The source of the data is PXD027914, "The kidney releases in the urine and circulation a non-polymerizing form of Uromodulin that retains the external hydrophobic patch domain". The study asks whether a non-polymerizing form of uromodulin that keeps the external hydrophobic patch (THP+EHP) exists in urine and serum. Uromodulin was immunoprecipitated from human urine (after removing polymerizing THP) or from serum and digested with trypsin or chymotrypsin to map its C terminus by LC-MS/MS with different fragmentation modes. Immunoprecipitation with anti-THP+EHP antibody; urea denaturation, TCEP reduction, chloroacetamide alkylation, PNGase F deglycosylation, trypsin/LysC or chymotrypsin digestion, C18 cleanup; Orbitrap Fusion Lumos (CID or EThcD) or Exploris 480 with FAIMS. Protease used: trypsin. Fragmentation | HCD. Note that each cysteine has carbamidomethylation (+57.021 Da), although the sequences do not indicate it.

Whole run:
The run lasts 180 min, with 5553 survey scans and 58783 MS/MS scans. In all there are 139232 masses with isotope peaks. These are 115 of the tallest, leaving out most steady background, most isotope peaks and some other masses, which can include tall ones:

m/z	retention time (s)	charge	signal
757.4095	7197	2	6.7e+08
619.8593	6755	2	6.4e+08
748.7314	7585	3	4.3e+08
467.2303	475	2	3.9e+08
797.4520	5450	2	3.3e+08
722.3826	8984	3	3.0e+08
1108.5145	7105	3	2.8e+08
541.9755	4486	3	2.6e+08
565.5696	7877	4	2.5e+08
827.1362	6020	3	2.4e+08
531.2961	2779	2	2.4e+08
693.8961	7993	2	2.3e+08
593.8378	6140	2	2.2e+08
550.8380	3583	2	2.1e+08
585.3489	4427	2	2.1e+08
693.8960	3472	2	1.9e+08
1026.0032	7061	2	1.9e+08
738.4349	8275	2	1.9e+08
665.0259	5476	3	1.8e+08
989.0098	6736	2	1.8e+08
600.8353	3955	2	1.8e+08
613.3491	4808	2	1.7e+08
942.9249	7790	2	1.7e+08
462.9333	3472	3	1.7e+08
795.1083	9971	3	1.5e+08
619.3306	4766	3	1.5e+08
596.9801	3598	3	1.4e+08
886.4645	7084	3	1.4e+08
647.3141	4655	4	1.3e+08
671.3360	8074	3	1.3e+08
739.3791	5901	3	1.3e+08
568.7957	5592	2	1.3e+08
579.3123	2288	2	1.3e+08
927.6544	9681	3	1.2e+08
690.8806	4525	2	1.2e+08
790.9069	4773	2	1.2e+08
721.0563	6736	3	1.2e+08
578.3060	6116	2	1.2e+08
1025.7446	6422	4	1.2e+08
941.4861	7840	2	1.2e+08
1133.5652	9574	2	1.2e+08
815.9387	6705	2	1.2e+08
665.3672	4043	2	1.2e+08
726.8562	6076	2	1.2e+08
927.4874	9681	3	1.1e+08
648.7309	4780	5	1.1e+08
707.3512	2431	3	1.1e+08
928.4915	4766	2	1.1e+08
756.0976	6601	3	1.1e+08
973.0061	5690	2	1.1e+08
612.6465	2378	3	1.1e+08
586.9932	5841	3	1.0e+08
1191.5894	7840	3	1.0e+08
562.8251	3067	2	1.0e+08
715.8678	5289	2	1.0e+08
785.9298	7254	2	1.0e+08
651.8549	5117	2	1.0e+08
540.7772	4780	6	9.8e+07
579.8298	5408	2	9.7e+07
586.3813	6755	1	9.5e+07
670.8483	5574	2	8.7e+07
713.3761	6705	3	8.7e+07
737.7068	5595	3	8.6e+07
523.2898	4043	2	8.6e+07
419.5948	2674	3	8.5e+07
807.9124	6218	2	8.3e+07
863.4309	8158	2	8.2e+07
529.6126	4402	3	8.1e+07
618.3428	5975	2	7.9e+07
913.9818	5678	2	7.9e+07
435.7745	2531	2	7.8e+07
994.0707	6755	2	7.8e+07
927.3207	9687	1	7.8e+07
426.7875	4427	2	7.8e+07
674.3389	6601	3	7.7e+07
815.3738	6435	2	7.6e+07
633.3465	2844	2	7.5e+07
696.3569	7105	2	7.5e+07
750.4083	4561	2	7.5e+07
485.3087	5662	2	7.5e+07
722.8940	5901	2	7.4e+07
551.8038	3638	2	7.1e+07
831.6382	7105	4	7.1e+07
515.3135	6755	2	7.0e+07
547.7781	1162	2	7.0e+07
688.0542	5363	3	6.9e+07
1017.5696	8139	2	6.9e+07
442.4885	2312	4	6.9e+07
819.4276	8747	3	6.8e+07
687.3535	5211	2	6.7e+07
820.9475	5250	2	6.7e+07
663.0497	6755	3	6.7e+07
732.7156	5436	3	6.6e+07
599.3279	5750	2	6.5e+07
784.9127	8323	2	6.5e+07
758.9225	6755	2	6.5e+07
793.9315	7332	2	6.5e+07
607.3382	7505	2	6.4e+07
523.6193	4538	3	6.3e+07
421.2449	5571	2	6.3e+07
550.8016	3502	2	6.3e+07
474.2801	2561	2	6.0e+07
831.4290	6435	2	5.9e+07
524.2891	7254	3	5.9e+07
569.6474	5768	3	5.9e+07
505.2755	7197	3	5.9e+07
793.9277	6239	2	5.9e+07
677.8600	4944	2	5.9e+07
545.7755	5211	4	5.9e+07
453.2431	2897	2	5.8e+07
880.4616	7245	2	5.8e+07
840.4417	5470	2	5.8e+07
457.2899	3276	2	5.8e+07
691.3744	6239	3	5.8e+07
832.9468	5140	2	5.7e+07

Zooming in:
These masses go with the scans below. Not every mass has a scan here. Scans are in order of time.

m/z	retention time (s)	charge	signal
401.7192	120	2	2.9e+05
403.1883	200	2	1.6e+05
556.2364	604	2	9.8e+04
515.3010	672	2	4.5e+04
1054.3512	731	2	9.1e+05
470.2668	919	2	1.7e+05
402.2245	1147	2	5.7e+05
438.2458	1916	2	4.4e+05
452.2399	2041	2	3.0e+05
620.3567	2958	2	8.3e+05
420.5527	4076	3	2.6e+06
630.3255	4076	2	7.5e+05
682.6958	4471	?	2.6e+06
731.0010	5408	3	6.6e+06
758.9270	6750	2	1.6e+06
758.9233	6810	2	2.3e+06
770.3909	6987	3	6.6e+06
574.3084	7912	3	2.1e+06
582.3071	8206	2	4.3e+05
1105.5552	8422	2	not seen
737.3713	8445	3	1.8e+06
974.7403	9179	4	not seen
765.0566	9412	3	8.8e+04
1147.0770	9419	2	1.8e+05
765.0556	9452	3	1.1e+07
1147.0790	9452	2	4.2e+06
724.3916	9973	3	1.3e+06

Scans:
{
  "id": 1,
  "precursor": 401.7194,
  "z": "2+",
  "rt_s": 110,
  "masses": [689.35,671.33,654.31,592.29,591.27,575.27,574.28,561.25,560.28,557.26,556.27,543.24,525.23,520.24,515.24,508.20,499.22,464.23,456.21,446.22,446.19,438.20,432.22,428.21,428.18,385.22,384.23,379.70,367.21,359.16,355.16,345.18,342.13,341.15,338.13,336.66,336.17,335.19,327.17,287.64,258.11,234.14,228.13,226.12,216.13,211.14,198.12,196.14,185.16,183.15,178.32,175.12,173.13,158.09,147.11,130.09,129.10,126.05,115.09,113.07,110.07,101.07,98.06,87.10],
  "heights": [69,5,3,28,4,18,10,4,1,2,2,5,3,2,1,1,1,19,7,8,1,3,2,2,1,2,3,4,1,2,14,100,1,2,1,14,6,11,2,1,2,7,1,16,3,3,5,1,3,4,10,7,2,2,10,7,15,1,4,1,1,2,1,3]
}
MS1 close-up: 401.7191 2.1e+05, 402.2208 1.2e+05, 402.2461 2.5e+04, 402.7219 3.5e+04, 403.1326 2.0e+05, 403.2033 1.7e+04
Rank 1: IPQETSK (0.99)
Annotated peaks: y1 = 147.11, y2 = 234.14, y3 = 335.19, y4 = 464.23, y5 = 592.29, y6 = 689.35, y6(2+) = 345.18, b2 = 211.14, y1-H2O = 129.10, y1-NH3 = 130.09, y2-H2O = 216.13, y4-H2O = 446.22, y5-H2O = 574.28, y5-NH3 = 575.27, y5-H2O(2+) = 287.64, y6-H2O = 671.33, y6-H2O(2+) = 336.17, y6-NH3(2+) = 336.66, a2 = 183.15, internal PQ-CO = 198.12, internal PQ = 226.12, internal QE = 258.11, internal QET-H2O = 341.15, internal PQE = 355.16, internal QET = 359.16, internal QETS = 446.19, internal PQET = 456.21, internal PQETS = 543.24, Q immonium = 101.07

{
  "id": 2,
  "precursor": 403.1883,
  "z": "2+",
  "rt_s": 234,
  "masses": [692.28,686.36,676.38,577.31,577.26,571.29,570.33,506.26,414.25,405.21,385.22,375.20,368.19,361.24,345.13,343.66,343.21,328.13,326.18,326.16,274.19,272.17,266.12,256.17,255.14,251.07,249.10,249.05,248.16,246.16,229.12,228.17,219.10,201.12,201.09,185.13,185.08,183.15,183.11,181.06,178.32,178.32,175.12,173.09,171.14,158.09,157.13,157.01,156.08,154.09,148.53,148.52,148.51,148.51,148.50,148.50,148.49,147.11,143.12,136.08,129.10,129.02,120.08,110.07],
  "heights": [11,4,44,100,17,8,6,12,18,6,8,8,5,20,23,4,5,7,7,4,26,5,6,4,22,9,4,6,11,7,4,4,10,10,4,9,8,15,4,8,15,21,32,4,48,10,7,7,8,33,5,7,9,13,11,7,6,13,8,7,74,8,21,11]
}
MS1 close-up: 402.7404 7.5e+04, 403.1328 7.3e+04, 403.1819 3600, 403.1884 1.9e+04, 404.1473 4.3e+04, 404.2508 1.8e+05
Rank 1: LDSDEAR (0.60)
Annotated peaks: y1 = 175.12, y2 = 246.16, y3 = 375.20, y5 = 577.26, y6 = 692.28, b2 = 229.12, y1-NH3 = 158.09, a2 = 201.12

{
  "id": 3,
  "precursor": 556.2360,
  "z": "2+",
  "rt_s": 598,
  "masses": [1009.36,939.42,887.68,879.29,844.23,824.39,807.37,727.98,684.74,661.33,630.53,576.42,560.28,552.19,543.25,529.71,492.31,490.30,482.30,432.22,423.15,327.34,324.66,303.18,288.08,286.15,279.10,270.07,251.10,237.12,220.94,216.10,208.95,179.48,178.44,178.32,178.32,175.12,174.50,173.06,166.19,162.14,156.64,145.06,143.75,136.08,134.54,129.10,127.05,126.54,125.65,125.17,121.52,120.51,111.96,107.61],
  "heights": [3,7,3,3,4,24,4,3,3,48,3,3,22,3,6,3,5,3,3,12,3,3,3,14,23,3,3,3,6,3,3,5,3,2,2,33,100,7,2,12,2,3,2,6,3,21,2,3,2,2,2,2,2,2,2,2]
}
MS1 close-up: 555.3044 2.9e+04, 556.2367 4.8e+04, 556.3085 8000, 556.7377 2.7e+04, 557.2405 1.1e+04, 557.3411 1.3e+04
Rank 1: DGDYTQEQR (0.99)
Annotated peaks: y1 = 175.12, y2 = 303.18, y3 = 432.22, y4 = 560.28, y5 = 661.33, y6 = 824.39, y7 = 939.42, b2 = 173.06, b3 = 288.08, b5 = 552.19, y2-NH3 = 286.15, y4-NH3 = 543.25, y6-NH3 = 807.37, b3-H2O = 270.07, a2 = 145.06, internal DY-CO = 251.10, internal DY = 279.10, Y immonium = 136.08

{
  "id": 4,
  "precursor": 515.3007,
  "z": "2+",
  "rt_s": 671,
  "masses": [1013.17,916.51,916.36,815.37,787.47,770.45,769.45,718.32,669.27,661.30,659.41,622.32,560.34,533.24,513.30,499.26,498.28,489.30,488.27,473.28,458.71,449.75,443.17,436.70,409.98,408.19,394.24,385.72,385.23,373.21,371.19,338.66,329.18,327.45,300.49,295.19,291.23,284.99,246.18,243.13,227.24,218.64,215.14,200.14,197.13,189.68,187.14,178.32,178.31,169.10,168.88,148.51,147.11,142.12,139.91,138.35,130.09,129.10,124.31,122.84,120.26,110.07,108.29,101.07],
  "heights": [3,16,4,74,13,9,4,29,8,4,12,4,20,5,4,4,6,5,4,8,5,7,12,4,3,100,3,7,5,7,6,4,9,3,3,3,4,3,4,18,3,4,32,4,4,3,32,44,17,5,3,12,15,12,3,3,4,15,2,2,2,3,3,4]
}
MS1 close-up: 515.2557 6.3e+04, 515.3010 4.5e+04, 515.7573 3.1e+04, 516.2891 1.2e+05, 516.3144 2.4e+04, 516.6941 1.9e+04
Rank 1: IEQVADKVK (0.99)
Annotated peaks: y1 = 147.11, y2 = 246.18, y4 = 489.30, y5 = 560.34, y6 = 659.41, y7 = 787.47, y7(2+) = 394.24, y8 = 916.51, b2 = 243.13, b3 = 371.19, y1-H2O = 129.10, y1-NH3 = 130.09, y7-H2O = 769.45, y7-NH3 = 770.45, y7-H2O(2+) = 385.23, y7-NH3(2+) = 385.72, y8-H2O(2+) = 449.75, a2 = 215.14, Q immonium = 101.07

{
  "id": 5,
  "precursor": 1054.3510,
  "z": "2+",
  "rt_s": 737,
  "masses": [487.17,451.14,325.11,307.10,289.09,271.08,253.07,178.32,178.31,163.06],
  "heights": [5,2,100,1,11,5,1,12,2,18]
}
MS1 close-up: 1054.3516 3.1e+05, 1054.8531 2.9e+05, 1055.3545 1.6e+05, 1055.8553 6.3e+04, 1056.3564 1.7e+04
Rank 1: no peptide assigned

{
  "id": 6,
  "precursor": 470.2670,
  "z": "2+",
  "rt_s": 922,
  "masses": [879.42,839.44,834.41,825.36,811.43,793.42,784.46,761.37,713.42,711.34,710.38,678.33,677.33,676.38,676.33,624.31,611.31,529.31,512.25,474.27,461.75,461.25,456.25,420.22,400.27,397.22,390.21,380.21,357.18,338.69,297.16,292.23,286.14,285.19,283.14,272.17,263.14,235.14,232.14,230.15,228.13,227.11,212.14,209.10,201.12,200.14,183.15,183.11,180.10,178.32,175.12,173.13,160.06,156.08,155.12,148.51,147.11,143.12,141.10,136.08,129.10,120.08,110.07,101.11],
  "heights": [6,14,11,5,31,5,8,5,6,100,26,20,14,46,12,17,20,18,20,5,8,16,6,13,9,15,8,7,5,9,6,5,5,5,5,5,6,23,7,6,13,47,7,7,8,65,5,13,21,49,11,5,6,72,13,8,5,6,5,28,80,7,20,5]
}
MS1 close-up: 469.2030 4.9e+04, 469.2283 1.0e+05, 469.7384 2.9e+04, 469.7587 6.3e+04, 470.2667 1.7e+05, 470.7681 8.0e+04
Rank 1: KTVVDGIAH (0.99)
Annotated peaks: y1 = 156.08, y2 = 227.11, y4 = 397.22, y5 = 512.25, y6 = 611.31, y7 = 710.38, y8 = 811.43, b2 = 230.15, b7 = 713.42, b8 = 784.46, y2-H2O = 209.10, y6-H2O(2+) = 297.16, y8-H2O = 793.42, b2-H2O = 212.14, a1 = 101.11, prec-NH3(2+) = 461.75, internal DGI = 286.14, internal DGIA = 357.18, H immonium = 110.07

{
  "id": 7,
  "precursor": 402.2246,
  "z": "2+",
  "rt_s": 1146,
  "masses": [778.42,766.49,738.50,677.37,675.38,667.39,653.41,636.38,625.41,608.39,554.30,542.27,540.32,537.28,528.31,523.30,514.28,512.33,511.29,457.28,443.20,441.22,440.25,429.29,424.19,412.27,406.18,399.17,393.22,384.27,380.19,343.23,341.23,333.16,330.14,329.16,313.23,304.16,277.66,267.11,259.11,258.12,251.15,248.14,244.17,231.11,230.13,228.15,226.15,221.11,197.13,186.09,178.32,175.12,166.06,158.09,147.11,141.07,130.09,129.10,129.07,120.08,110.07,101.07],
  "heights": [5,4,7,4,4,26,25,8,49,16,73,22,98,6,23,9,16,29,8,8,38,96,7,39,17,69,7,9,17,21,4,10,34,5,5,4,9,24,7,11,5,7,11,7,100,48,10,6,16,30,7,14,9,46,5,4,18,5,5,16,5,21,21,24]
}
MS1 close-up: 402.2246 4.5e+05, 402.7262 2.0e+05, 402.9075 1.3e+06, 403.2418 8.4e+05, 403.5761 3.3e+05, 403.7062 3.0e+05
Rank 1: QFANVPK (0.98)
Annotated peaks: y1 = 147.11, y2 = 244.17, y3 = 343.23, y4 = 457.28, y5 = 528.31, y6 = 675.38, y1-H2O = 129.10, y1-NH3 = 130.09, y2-H2O = 226.15, y4-NH3 = 440.25, y5-NH3 = 511.29, b2-H2O = 258.12, b2-NH3 = 259.11, b3-H2O = 329.16, b3-NH3 = 330.14, b4-H2O = 443.20, b5-H2O = 542.27, a1 = 101.07, a2 = 248.14, prec-H2O(2+) = 393.22, internal FAN = 333.16, F immonium = 120.08
Probably co-isolated: RALAQIIHER, charge 3, m/z 402.91; its peaks: y1 = 175.12, b2 = 228.15, y2 = 304.16, b3 = 341.23, b4 = 412.27, y3 = 441.22, b5 = 540.32, y4 = 554.30, b6 = 653.41, y5 = 667.39, b7 = 766.49

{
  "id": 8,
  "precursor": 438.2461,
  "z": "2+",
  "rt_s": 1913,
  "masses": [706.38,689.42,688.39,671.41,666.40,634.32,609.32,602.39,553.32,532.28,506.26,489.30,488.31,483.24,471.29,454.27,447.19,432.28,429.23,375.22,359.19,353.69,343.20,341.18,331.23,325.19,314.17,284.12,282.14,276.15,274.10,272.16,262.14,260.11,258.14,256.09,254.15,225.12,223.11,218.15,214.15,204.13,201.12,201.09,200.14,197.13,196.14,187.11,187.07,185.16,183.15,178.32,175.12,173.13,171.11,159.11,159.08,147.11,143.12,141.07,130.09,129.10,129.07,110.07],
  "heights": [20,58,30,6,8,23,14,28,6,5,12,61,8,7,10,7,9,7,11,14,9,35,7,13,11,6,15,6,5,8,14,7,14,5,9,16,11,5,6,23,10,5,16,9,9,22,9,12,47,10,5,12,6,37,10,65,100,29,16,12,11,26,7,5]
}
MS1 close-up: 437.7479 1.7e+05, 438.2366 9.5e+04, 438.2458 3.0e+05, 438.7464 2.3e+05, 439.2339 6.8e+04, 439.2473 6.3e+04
Rank 1: DASLGTIAK (0.99)
Annotated peaks: y1 = 147.11, y2 = 218.15, y3 = 331.23, y4 = 432.28, y5 = 489.30, y6 = 602.39, y7 = 689.42, b2 = 187.07, b3 = 274.10, y1-H2O = 129.10, y1-NH3 = 130.09, y2-H2O = 200.14, y2-NH3 = 201.12, y5-H2O = 471.29, y7-H2O = 671.41, b3-H2O = 256.09, a2 = 159.08, internal LG-CO = 143.12, internal LG = 171.11, internal ASL-H2O = 254.15, internal SLG = 258.14, internal ASL = 272.16, internal GTIA = 343.20, internal SLGT = 359.19

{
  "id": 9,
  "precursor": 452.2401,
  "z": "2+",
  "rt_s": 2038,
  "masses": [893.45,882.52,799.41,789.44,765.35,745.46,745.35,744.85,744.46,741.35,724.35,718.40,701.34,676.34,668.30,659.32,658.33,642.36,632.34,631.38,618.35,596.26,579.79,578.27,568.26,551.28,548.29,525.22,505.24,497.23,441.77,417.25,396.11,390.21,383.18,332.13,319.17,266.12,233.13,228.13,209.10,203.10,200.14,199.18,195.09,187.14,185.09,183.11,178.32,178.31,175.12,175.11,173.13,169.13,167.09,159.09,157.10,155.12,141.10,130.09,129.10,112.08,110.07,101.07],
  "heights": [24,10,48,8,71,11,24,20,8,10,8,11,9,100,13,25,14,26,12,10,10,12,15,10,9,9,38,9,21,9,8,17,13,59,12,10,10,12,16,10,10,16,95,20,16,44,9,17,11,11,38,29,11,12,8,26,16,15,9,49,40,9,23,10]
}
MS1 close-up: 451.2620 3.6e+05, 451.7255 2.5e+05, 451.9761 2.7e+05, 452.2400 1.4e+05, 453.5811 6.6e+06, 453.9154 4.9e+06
Rank 1: NIQMLER (0.99)
Annotated peaks: y1 = 175.12, y3 = 417.25, y4 = 548.29, y5 = 676.34, b2 = 228.13, y5-H2O = 658.33, y5-NH3 = 659.32, a2 = 200.14, Q immonium = 101.07

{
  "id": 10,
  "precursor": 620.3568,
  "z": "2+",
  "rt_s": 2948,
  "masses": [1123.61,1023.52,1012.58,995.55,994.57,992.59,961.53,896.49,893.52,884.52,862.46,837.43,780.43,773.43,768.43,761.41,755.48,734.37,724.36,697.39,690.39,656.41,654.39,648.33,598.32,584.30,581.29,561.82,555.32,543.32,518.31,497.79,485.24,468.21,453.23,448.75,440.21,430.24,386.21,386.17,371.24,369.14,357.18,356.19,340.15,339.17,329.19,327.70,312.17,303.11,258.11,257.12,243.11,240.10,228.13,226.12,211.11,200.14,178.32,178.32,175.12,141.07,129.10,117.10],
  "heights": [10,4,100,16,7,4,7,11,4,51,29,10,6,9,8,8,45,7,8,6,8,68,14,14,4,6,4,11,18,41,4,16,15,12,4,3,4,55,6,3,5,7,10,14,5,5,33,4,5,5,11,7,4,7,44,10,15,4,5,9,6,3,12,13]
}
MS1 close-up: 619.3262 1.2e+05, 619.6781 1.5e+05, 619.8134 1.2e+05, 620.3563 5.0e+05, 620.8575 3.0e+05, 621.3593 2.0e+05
Rank 1: VQQEVLITPGR (0.99)
Annotated peaks: y1 = 175.12, y3 = 329.19, y4 = 430.24, y5 = 543.32, y6 = 656.41, y7 = 755.48, y8 = 884.52, y9 = 1012.58, b2 = 228.13, b3 = 356.19, b4 = 485.24, b5 = 584.30, b6 = 697.39, y3-NH3 = 312.17, y9-H2O = 994.57, y9-NH3 = 995.55, y9-H2O(2+) = 497.79, y10-NH3 = 1123.61, y10-H2O(2+) = 561.82, b2-NH3 = 211.11, b3-NH3 = 339.17, b4-NH3 = 468.21, a2 = 200.14, internal QE-H2O = 240.10, internal QQ = 257.12, internal QE = 258.11, internal QEV = 357.18, internal QQE = 386.17

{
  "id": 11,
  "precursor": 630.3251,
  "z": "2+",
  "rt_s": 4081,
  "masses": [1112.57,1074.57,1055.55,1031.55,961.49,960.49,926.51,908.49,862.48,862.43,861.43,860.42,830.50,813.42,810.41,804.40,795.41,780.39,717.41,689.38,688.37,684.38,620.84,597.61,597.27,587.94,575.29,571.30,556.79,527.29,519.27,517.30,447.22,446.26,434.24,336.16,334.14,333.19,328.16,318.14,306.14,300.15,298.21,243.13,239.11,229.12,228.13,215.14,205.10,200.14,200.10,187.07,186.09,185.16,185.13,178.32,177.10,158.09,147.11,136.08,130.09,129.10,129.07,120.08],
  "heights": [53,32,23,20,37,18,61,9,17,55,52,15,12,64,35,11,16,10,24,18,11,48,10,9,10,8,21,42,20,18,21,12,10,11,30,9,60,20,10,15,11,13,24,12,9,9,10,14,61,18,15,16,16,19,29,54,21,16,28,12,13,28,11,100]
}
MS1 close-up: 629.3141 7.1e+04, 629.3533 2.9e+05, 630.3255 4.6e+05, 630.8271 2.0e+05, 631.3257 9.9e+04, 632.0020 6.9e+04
Rank 1: FGELEIHTWK (0.99)
Annotated peaks: y1 = 147.11, y2 = 333.19, y3 = 434.24, y4 = 571.30, y5 = 684.38, y6 = 813.42, y7 = 926.51, y8 = 1055.55, y9 = 1112.57, y9(2+) = 556.79, b2 = 205.10, b3 = 334.14, b4 = 447.22, y1-H2O = 129.10, y1-NH3 = 130.09, y6-H2O = 795.41, y7-H2O = 908.49, y8-H2O(2+) = 519.27, a2 = 177.10, a3 = 306.14, internal GE = 187.07, internal EL-CO = 215.14, internal HT = 239.11, internal EL = 243.13, internal GEL = 300.15, F immonium = 120.08
Probably co-isolated: LALVGDIGGTNAR, charge 2, m/z 628.85; its peaks: b2 = 185.13, b3 = 298.21, y6 = 575.29, y7 = 688.37, y9 = 860.42

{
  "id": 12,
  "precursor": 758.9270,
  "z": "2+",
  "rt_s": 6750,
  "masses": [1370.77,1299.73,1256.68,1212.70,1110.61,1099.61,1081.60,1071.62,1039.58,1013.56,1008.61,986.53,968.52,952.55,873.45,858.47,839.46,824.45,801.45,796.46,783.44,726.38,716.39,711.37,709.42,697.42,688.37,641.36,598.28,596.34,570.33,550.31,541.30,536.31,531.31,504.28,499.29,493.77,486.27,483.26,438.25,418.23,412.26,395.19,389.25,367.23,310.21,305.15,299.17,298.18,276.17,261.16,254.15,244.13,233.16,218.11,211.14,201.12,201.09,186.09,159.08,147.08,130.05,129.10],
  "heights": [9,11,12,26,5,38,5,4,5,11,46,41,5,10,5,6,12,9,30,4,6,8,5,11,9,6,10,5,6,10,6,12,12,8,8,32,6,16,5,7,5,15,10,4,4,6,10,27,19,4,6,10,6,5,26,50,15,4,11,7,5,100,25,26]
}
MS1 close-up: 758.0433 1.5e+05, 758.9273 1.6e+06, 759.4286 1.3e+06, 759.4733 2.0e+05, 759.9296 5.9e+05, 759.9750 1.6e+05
Rank 1: LFKDPSIGQLLSAQ (0.90)
Annotated peaks: y1 = 147.08, y2 = 218.11, y3 = 305.15, y4 = 418.23, y5 = 531.31, y7 = 716.39, y10 = 1013.56, y12 = 1256.68, b2 = 261.16, b3 = 389.25, b4 = 504.28, b6 = 688.37, b7 = 801.45, b8 = 858.47, b9 = 986.53, b9(2+) = 493.77, b10 = 1099.61, b10(2+) = 550.31, b11 = 1212.70, b12 = 1299.73, b13 = 1370.77, y1-NH3 = 130.05, y2-NH3 = 201.09, y6-H2O = 641.36, b4-H2O = 486.27, b7-H2O = 783.44, b9-H2O = 968.52, b10-H2O = 1081.60, a2 = 233.16, a10 = 1071.62, internal SA = 159.08, internal GQ = 186.09, internal SI = 201.12, internal KD = 244.13, internal FK = 276.17, internal PSI = 298.18, internal IGQ = 299.17, internal IGQL = 412.26, internal PSIGQ = 483.26, internal PSIGQL = 596.34

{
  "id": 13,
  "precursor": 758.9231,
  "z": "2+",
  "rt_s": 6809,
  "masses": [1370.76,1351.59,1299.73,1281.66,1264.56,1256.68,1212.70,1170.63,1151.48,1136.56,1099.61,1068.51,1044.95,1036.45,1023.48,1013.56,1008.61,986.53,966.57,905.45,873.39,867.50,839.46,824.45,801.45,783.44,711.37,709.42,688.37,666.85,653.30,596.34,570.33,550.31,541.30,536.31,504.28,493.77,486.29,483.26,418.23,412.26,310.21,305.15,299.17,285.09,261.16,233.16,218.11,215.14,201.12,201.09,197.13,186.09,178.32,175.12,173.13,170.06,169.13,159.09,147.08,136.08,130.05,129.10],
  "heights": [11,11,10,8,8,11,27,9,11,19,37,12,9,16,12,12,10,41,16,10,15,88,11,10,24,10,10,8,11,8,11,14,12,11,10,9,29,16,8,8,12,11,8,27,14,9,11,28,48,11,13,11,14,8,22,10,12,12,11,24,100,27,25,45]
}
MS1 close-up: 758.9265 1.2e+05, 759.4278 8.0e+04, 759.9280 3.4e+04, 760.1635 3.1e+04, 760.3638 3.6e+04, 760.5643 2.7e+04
The same precursor as scan 12. The peaks in common include that scan's b12, b13, y1, y2, y3, y4, y10 and y12.
Rank 1: LFKDPSIGQLLSAQ (0.99)
Annotated peaks: y1 = 147.08, y2 = 218.11, y3 = 305.15, y4 = 418.23, y10 = 1013.56, y12 = 1256.68, b2 = 261.16, b4 = 504.28, b6 = 688.37, b7 = 801.45, b9 = 986.53, b9(2+) = 493.77, b10 = 1099.61, b10(2+) = 550.31, b11 = 1212.70, b12 = 1299.73, b13 = 1370.76, y1-NH3 = 130.05, y2-NH3 = 201.09, b7-H2O = 783.44, a2 = 233.16, internal SI-CO = 173.13, internal GQ = 186.09, internal SI = 201.12, internal IGQ = 299.17, internal IGQL = 412.26, internal PSIGQ = 483.26, internal PSIGQL = 596.34

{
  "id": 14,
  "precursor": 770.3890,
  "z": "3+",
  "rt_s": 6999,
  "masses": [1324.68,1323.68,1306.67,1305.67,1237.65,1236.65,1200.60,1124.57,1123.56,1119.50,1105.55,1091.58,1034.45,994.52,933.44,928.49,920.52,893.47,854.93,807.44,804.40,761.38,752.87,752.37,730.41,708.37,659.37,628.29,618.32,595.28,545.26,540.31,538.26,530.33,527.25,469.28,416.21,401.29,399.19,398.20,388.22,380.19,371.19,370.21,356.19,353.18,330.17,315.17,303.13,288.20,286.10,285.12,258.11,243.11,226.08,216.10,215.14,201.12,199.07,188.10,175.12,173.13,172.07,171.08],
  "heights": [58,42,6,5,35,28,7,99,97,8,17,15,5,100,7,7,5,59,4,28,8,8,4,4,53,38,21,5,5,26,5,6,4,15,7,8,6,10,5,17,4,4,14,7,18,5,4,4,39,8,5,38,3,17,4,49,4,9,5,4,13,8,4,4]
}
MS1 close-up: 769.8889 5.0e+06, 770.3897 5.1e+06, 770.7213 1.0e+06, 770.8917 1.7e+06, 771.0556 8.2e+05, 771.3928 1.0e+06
Rank 1: NQLLASM[Oxidation]TDEVGNLVLGNNYK (0.99)
Annotated peaks: y4 = 538.26, y5 = 595.28, y6 = 708.37, y7 = 807.44, y8 = 920.52, y10 = 1091.58, b2 = 243.11, b3 = 356.19, b4 = 469.28, b5 = 540.31, b10 = 1119.50, b2-NH3 = 226.08
Probably co-isolated: TNSLETYAEEIIR, charge 2, m/z 769.89; its peaks: y1 = 175.12, b2 = 216.10, y2 = 288.20, b3 = 303.13, y3 = 401.29, b4 = 416.21, y4 = 530.33, b5 = 545.26, y5 = 659.37, y6 = 730.41, y7 = 893.47, y8 = 994.52, y9 = 1123.56, y10 = 1236.65, y11 = 1323.68

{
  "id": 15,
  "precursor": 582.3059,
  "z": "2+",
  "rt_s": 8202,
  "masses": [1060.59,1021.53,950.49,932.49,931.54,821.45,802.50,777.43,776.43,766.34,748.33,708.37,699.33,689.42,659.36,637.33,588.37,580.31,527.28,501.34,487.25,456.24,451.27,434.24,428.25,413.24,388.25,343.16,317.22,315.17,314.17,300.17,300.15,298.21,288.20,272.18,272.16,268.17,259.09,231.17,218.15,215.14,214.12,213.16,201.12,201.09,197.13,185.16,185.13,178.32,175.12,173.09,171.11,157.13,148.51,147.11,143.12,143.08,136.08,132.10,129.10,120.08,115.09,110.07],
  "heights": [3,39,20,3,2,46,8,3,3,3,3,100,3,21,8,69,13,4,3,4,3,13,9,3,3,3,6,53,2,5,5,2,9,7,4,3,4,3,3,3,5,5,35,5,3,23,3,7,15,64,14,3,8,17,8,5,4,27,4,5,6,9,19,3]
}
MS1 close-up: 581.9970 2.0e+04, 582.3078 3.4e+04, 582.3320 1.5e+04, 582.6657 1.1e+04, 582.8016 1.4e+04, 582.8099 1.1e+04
Rank 1: [Carbamyl]-VAEIAGEYLR (0.90)
Annotated peaks: y1 = 175.12, y2 = 288.20, y3 = 451.27, y4 = 580.31, y5 = 637.33, y6 = 708.37, y7 = 821.45, y8 = 950.49, y9 = 1021.53, b1 = 143.08, b2 = 214.12, b3 = 343.16, b4 = 456.24, b5 = 527.28, y3-NH3 = 434.24, y8-H2O = 932.49, a1 = 115.09, a3 = 315.17, a4 = 428.25, internal IA-CO = 157.13, internal AE-CO = 173.09, internal IA = 185.13, internal AE = 201.09, internal AEI = 314.17, Y immonium = 136.08

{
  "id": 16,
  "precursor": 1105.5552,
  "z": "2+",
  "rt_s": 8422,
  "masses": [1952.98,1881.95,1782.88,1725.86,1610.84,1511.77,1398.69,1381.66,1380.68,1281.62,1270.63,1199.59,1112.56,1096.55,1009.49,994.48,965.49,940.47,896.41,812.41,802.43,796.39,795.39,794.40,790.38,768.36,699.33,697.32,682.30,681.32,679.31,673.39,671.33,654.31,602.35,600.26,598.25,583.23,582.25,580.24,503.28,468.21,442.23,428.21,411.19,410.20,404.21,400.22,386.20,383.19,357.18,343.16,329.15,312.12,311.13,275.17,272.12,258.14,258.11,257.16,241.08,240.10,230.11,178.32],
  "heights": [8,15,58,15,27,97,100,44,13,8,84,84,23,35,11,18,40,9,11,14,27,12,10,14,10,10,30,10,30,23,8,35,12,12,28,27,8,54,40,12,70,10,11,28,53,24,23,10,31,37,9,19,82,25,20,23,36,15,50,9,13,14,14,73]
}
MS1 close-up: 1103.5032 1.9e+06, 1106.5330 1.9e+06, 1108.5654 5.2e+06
Rank 1: QEAVGDVIQASFYEAVVEQK (0.99)
Annotated peaks: y2 = 275.17, y3 = 404.21, y4 = 503.28, y5 = 602.35, y6 = 673.39, y7 = 802.43, y8 = 965.49, y9 = 1112.56, y10 = 1199.59, y11 = 1270.63, y12 = 1398.69, y13 = 1511.77, y14 = 1610.84, y15 = 1725.86, y16 = 1782.88, y17 = 1881.95, y18 = 1952.98, b2 = 258.11, b3 = 329.15, b4 = 428.21, b6 = 600.26, b7 = 699.33, b8 = 812.41, b9 = 940.47, y2-H2O = 257.16, y2-NH3 = 258.14, y3-H2O = 386.20, y12-H2O = 1380.68, y12-NH3 = 1381.66, b2-H2O = 240.10, b2-NH3 = 241.08, b3-H2O = 311.13, b3-NH3 = 312.12, b4-H2O = 410.20, b4-NH3 = 411.19, b5-NH3 = 468.21, b6-H2O = 582.25, b6-NH3 = 583.23, b7-H2O = 681.32, b7-NH3 = 682.30, b8-H2O = 794.40, b8-NH3 = 795.39, b10-NH3 = 994.48, a2 = 230.11, a4 = 400.22, a7 = 671.33, prec-H2O(2+) = 1096.55, internal VGD = 272.12, internal AVGD = 343.16, internal VEQ = 357.18

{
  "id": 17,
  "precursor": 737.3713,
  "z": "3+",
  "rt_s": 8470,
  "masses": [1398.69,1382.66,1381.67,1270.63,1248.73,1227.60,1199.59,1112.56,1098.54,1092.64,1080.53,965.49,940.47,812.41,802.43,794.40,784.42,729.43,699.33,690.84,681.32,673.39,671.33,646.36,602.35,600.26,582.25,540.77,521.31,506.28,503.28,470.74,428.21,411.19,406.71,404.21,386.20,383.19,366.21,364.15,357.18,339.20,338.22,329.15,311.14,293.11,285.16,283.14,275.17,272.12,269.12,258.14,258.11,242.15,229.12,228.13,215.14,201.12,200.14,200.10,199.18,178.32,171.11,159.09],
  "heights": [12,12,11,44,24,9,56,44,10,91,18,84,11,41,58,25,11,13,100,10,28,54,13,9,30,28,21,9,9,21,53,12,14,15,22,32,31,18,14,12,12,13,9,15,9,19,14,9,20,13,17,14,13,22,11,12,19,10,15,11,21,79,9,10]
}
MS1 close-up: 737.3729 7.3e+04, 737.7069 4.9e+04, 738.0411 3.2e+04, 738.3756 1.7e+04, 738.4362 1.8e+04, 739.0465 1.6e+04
Same neutral mass as scan 16, in a different charge state. Shared peaks include that scan's y5, y6, y7, y8, y9, y10, y11 and y12.
Rank 1: QEAVGDVIQASFYEAVVEQK (0.99)
Annotated peaks: y2 = 275.17, y3 = 404.21, y4 = 503.28, y5 = 602.35, y6 = 673.39, y7 = 802.43, y8 = 965.49, y9 = 1112.56, y10 = 1199.59, y11 = 1270.63, y12 = 1398.69, b2 = 258.11, b3 = 329.15, b4 = 428.21, b6 = 600.26, b7 = 699.33, b8 = 812.41, b9 = 940.47, b11 = 1098.54, y2-NH3 = 258.14, y3-H2O = 386.20, y7-H2O = 784.42, y12-NH3 = 1381.67, y12-H2O(2+) = 690.84, b3-H2O = 311.14, b4-NH3 = 411.19, b6-H2O = 582.25, b7-H2O = 681.32, b8-H2O = 794.40, b11-H2O = 1080.53, b12-H2O = 1227.60, a7 = 671.33, internal AV = 171.11, internal QA = 200.10, internal VE-CO = 201.12, internal AVG = 228.13, internal VE = 229.12, internal IQ = 242.15, internal VGD = 272.12, internal YE = 293.11, internal VEQ = 357.18, internal YEA = 364.15, y12-NH3 M+1 = 1382.66

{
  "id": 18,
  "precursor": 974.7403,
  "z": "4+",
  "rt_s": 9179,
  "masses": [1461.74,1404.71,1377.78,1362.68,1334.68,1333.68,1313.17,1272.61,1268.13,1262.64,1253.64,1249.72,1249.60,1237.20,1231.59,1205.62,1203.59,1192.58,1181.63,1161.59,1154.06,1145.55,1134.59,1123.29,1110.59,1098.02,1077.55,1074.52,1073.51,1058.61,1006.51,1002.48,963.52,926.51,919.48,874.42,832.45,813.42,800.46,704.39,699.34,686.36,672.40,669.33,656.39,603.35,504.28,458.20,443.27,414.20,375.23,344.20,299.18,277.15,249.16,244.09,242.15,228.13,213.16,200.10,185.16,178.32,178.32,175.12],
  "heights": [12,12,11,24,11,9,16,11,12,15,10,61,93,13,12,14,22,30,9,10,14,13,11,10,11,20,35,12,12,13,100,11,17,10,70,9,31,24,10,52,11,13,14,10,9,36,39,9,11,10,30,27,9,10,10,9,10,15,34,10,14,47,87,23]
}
Rank 1: VLMVNEGMQAQATGAEQINHALVQLGDASSQTVESLR (0.99)
Annotated peaks: y1 = 175.12, y3 = 375.23, y4 = 504.28, y5 = 603.35, y6 = 704.39, y7 = 832.45, y8 = 919.48, y9 = 1006.51, y10 = 1077.55, y11 = 1192.58, y12 = 1249.60, y13 = 1362.68, b2 = 213.16, b3 = 344.20, b4 = 443.27, b6 = 686.36, b8 = 874.42, b9 = 1002.48, b10 = 1073.51, b12 = 1272.61, b22(2+) = 1154.06, b23(2+) = 1203.59, y12-H2O = 1231.59, y24-NH3(2+) = 1253.64, b6-NH3 = 669.33, b22-NH3(2+) = 1145.55, a2 = 185.16, internal QA = 200.10, internal IN = 228.13, internal QI = 242.15, internal NE = 244.09, internal QLGD = 414.20, b10 M+1 = 1074.52

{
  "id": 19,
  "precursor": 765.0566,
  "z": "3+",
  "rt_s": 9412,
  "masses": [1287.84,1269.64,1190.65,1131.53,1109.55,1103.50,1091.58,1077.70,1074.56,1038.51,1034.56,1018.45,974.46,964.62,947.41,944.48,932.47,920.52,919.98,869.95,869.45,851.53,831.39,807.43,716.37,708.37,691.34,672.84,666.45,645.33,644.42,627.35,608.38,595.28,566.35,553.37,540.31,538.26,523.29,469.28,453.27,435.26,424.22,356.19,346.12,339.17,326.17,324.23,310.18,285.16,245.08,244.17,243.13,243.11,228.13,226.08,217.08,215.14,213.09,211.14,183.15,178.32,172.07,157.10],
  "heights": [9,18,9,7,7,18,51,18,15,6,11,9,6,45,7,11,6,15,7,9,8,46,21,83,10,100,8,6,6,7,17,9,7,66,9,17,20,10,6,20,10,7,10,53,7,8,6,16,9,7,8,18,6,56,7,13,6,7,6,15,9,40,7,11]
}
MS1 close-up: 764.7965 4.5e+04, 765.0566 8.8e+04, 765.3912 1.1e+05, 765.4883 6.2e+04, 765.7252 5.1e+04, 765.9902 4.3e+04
Against scan 14, the neutral mass is about 16.00 Da lighter. Shared peaks include scan 14's b4, b5, y4, y5, y6, y7, y8 and y10. Moved by the same mass: scan 14's b10 to 1103.50.
Rank 1: NQLLASMTDEVGNLVLGNNYK (0.99)
Annotated peaks: y2 = 310.18, y3 = 424.22, y4 = 538.26, y5 = 595.28, y6 = 708.37, y7 = 807.43, y8 = 920.52, y9 = 1034.56, y10 = 1091.58, y11 = 1190.65, b2 = 243.11, b3 = 356.19, b4 = 469.28, b5 = 540.31, b6 = 627.35, b9 = 974.46, b10 = 1103.50, y6-NH3 = 691.34, y10-NH3 = 1074.56, b2-NH3 = 226.08, b3-NH3 = 339.17, b5-NH3 = 523.29, internal VG = 157.10, internal GN = 172.07, internal TD = 217.08, internal NL = 228.13, internal DE = 245.08, internal GNL = 285.16, internal TDE = 346.12
Probably co-isolated: ELPLILGQLPVLPK, charge 2, m/z 765.49; its peaks: b2 = 243.13, y2 = 244.17, b4 = 453.27, y5 = 553.37, b5 = 566.35, y6 = 666.45, y8 = 851.53, y9 = 964.62, y10 = 1077.70, y12 = 1287.84

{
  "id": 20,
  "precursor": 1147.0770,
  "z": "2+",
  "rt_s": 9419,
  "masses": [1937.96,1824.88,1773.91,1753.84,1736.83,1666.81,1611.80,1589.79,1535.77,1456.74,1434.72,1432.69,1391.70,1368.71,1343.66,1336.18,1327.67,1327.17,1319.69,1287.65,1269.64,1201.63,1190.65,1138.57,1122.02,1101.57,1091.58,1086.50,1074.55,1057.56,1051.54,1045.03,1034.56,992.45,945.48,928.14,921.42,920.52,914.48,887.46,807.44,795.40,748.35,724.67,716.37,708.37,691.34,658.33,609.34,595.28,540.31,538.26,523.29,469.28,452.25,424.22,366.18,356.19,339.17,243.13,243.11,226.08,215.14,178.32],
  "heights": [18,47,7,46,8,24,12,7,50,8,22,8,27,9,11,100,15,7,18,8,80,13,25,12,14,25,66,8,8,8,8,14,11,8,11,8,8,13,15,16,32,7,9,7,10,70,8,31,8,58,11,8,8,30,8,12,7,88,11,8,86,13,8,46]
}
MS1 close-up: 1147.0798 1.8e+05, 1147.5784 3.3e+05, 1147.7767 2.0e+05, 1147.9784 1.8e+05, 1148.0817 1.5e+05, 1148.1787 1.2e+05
The same neutral mass as scan 19, at another charge and at about the same time. The peaks in common include scan 19's y4, y5, y6, y7, y8, y9, y10 and y11.
Rank 1: NQLLASMTDEVGNLVLGNNYK (0.99)
Annotated peaks: y3 = 424.22, y4 = 538.26, y5 = 595.28, y6 = 708.37, y7 = 807.44, y8 = 920.52, y9 = 1034.56, y10 = 1091.58, y11 = 1190.65, y12 = 1319.69, y13 = 1434.72, y14 = 1535.77, y15 = 1666.81, y16 = 1753.84, y17 = 1824.88, y18 = 1937.96, b2 = 243.11, b3 = 356.19, b4 = 469.28, b5 = 540.31, y6-NH3 = 691.34, y10-NH3 = 1074.55, y16-NH3 = 1736.83, b2-NH3 = 226.08, b3-NH3 = 339.17, b4-NH3 = 452.25, b5-NH3 = 523.29, b6-H2O = 609.34, prec-NH3(2+) = 1138.57

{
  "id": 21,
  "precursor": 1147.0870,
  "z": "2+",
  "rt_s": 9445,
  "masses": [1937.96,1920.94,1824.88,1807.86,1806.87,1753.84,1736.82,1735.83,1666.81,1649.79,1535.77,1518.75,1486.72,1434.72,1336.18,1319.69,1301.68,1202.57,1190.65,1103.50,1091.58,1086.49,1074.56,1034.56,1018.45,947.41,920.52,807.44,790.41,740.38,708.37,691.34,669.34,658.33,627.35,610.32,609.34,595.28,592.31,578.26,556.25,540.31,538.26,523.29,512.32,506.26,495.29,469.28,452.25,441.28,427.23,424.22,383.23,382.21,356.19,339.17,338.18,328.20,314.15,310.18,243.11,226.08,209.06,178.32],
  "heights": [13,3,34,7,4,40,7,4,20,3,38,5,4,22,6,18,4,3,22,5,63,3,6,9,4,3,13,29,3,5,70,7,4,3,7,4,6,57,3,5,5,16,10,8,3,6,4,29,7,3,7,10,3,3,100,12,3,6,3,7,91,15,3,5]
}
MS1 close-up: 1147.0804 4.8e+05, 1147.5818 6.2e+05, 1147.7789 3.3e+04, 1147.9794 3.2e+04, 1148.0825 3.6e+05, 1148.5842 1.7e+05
Same neutral mass as scan 19, at another charge. Shared peaks include scan 19's y4, y5, y6, y7, y8, y9, y10 and y11.
Rank 1: NQLLASMTDEVGNLVLGNNYK (0.90)
Annotated peaks: y2 = 310.18, y3 = 424.22, y4 = 538.26, y5 = 595.28, y6 = 708.37, y7 = 807.44, y8 = 920.52, y9 = 1034.56, y10 = 1091.58, y11 = 1190.65, y12 = 1319.69, y13 = 1434.72, y14 = 1535.77, y15 = 1666.81, y16 = 1753.84, y17 = 1824.88, y18 = 1937.96, b2 = 243.11, b3 = 356.19, b4 = 469.28, b5 = 540.31, b6 = 627.35, b10 = 1103.50, b11 = 1202.57, b14 = 1486.72, y5-NH3 = 578.26, y6-NH3 = 691.34, y7-NH3 = 790.41, y10-NH3 = 1074.56, y12-H2O = 1301.68, y14-NH3 = 1518.75, y15-NH3 = 1649.79, y16-H2O = 1735.83, y16-NH3 = 1736.82, y17-H2O = 1806.87, y17-NH3 = 1807.86, y18-NH3 = 1920.94, b2-NH3 = 226.08, b3-H2O = 338.18, b3-NH3 = 339.17, b4-NH3 = 452.25, b5-NH3 = 523.29, b6-H2O = 609.34, b6-NH3 = 610.32, b7-H2O = 740.38, a3 = 328.20, a4 = 441.28, a5 = 512.32

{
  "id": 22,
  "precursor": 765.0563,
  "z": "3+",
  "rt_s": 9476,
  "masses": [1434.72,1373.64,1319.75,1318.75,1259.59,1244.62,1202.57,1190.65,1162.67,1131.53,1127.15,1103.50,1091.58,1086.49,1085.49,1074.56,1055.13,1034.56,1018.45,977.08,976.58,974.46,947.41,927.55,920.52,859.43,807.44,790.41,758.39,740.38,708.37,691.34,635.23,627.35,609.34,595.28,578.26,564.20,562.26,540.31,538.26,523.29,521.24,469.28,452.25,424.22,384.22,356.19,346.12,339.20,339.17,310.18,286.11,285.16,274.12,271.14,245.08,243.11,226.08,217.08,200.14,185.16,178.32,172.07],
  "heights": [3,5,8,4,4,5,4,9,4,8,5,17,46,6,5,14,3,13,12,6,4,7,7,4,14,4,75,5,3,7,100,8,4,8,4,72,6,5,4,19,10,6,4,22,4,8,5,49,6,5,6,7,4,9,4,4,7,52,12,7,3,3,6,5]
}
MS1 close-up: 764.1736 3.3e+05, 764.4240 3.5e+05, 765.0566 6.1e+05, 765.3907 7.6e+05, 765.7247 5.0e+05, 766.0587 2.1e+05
The same precursor as scan 19. Shared peaks include scan 19's y4, y5, y6, y7, y8, y9, y10 and y11.
Rank 1: NQLLASMTDEVGNLVLGNNYK (0.99)
Annotated peaks: y2 = 310.18, y3 = 424.22, y4 = 538.26, y5 = 595.28, y6 = 708.37, y7 = 807.44, y8 = 920.52, y9 = 1034.56, y10 = 1091.58, y11 = 1190.65, y13 = 1434.72, b2 = 243.11, b3 = 356.19, b4 = 469.28, b5 = 540.31, b6 = 627.35, b7 = 758.39, b8 = 859.43, b9 = 974.46, b10 = 1103.50, b11 = 1202.57, b12 = 1259.59, b13 = 1373.64, y4-NH3 = 521.24, y5-NH3 = 578.26, y6-NH3 = 691.34, y7-NH3 = 790.41, y10-NH3 = 1074.56, b2-NH3 = 226.08, b3-NH3 = 339.17, b4-NH3 = 452.25, b5-NH3 = 523.29, b6-H2O = 609.34, b7-H2O = 740.38, b10-H2O = 1085.49, b10-NH3 = 1086.49, internal GN = 172.07, internal TD = 217.08, internal DE = 245.08, internal VGN = 271.14, internal GNL = 285.16, internal GNN = 286.11, internal TDE = 346.12, internal VGNL = 384.22

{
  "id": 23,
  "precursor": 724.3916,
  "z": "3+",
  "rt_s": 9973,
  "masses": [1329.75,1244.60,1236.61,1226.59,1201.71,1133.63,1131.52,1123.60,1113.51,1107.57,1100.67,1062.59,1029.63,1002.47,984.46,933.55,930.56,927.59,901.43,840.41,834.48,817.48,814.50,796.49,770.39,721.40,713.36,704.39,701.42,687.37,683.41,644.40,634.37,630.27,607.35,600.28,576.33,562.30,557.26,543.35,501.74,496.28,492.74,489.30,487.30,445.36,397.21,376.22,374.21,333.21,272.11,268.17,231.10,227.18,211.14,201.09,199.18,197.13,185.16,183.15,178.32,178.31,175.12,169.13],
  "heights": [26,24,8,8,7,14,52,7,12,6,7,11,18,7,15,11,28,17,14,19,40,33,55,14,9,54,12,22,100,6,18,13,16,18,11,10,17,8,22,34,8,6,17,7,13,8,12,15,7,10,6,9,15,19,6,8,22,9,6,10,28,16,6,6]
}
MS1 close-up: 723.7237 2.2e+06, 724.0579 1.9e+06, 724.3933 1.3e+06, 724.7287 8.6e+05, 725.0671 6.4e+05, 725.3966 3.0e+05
Rank 1: TEAEPQALPVAEVLSFLQAR isolated at M+2 (0.99)
Annotated peaks: y1 = 175.12, y3 = 374.21, y4 = 487.30, y5 = 634.37, y6 = 721.40, y7 = 834.48, y8 = 933.55, y9 = 1062.59, y10 = 1133.63, y12 = 1329.75, b2 = 231.10, b8 = 840.41, b11 = 1107.57, b12 = 1236.61, internal PVA = 268.17, internal PVAE = 397.21, internal PVAEV = 496.28

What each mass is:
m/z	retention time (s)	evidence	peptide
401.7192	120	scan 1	IPQETSK
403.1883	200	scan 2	LDSDEAR (uncertain)
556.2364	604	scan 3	DGDYTQEQR
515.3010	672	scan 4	IEQVADKVK
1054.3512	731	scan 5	unknown
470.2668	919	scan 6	KTVVDGIAH
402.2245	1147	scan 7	QFANVPK
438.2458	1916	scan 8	DASLGTIAK
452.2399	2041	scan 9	NIQMLER
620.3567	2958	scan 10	VQQEVLITPGR
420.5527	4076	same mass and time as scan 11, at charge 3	FGELEIHTWK
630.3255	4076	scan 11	FGELEIHTWK
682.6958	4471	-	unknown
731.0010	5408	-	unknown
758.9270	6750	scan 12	LFKDPSIGQLLSAQ
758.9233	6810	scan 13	LFKDPSIGQLLSAQ
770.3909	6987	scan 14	NQLLASM[Oxidation]TDEVGNLVLGNNYK
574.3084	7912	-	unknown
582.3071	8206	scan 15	[Carbamyl]-VAEIAGEYLR
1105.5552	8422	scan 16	QEAVGDVIQASFYEAVVEQK
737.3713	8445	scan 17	QEAVGDVIQASFYEAVVEQK
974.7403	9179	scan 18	VLMVNEGMQAQATGAEQINHALVQLGDASSQTVESLR
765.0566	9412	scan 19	NQLLASMTDEVGNLVLGNNYK
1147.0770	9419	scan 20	NQLLASMTDEVGNLVLGNNYK
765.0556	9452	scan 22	NQLLASMTDEVGNLVLGNNYK
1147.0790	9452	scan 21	NQLLASMTDEVGNLVLGNNYK
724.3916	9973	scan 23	TEAEPQALPVAEVLSFLQAR isolated at M+2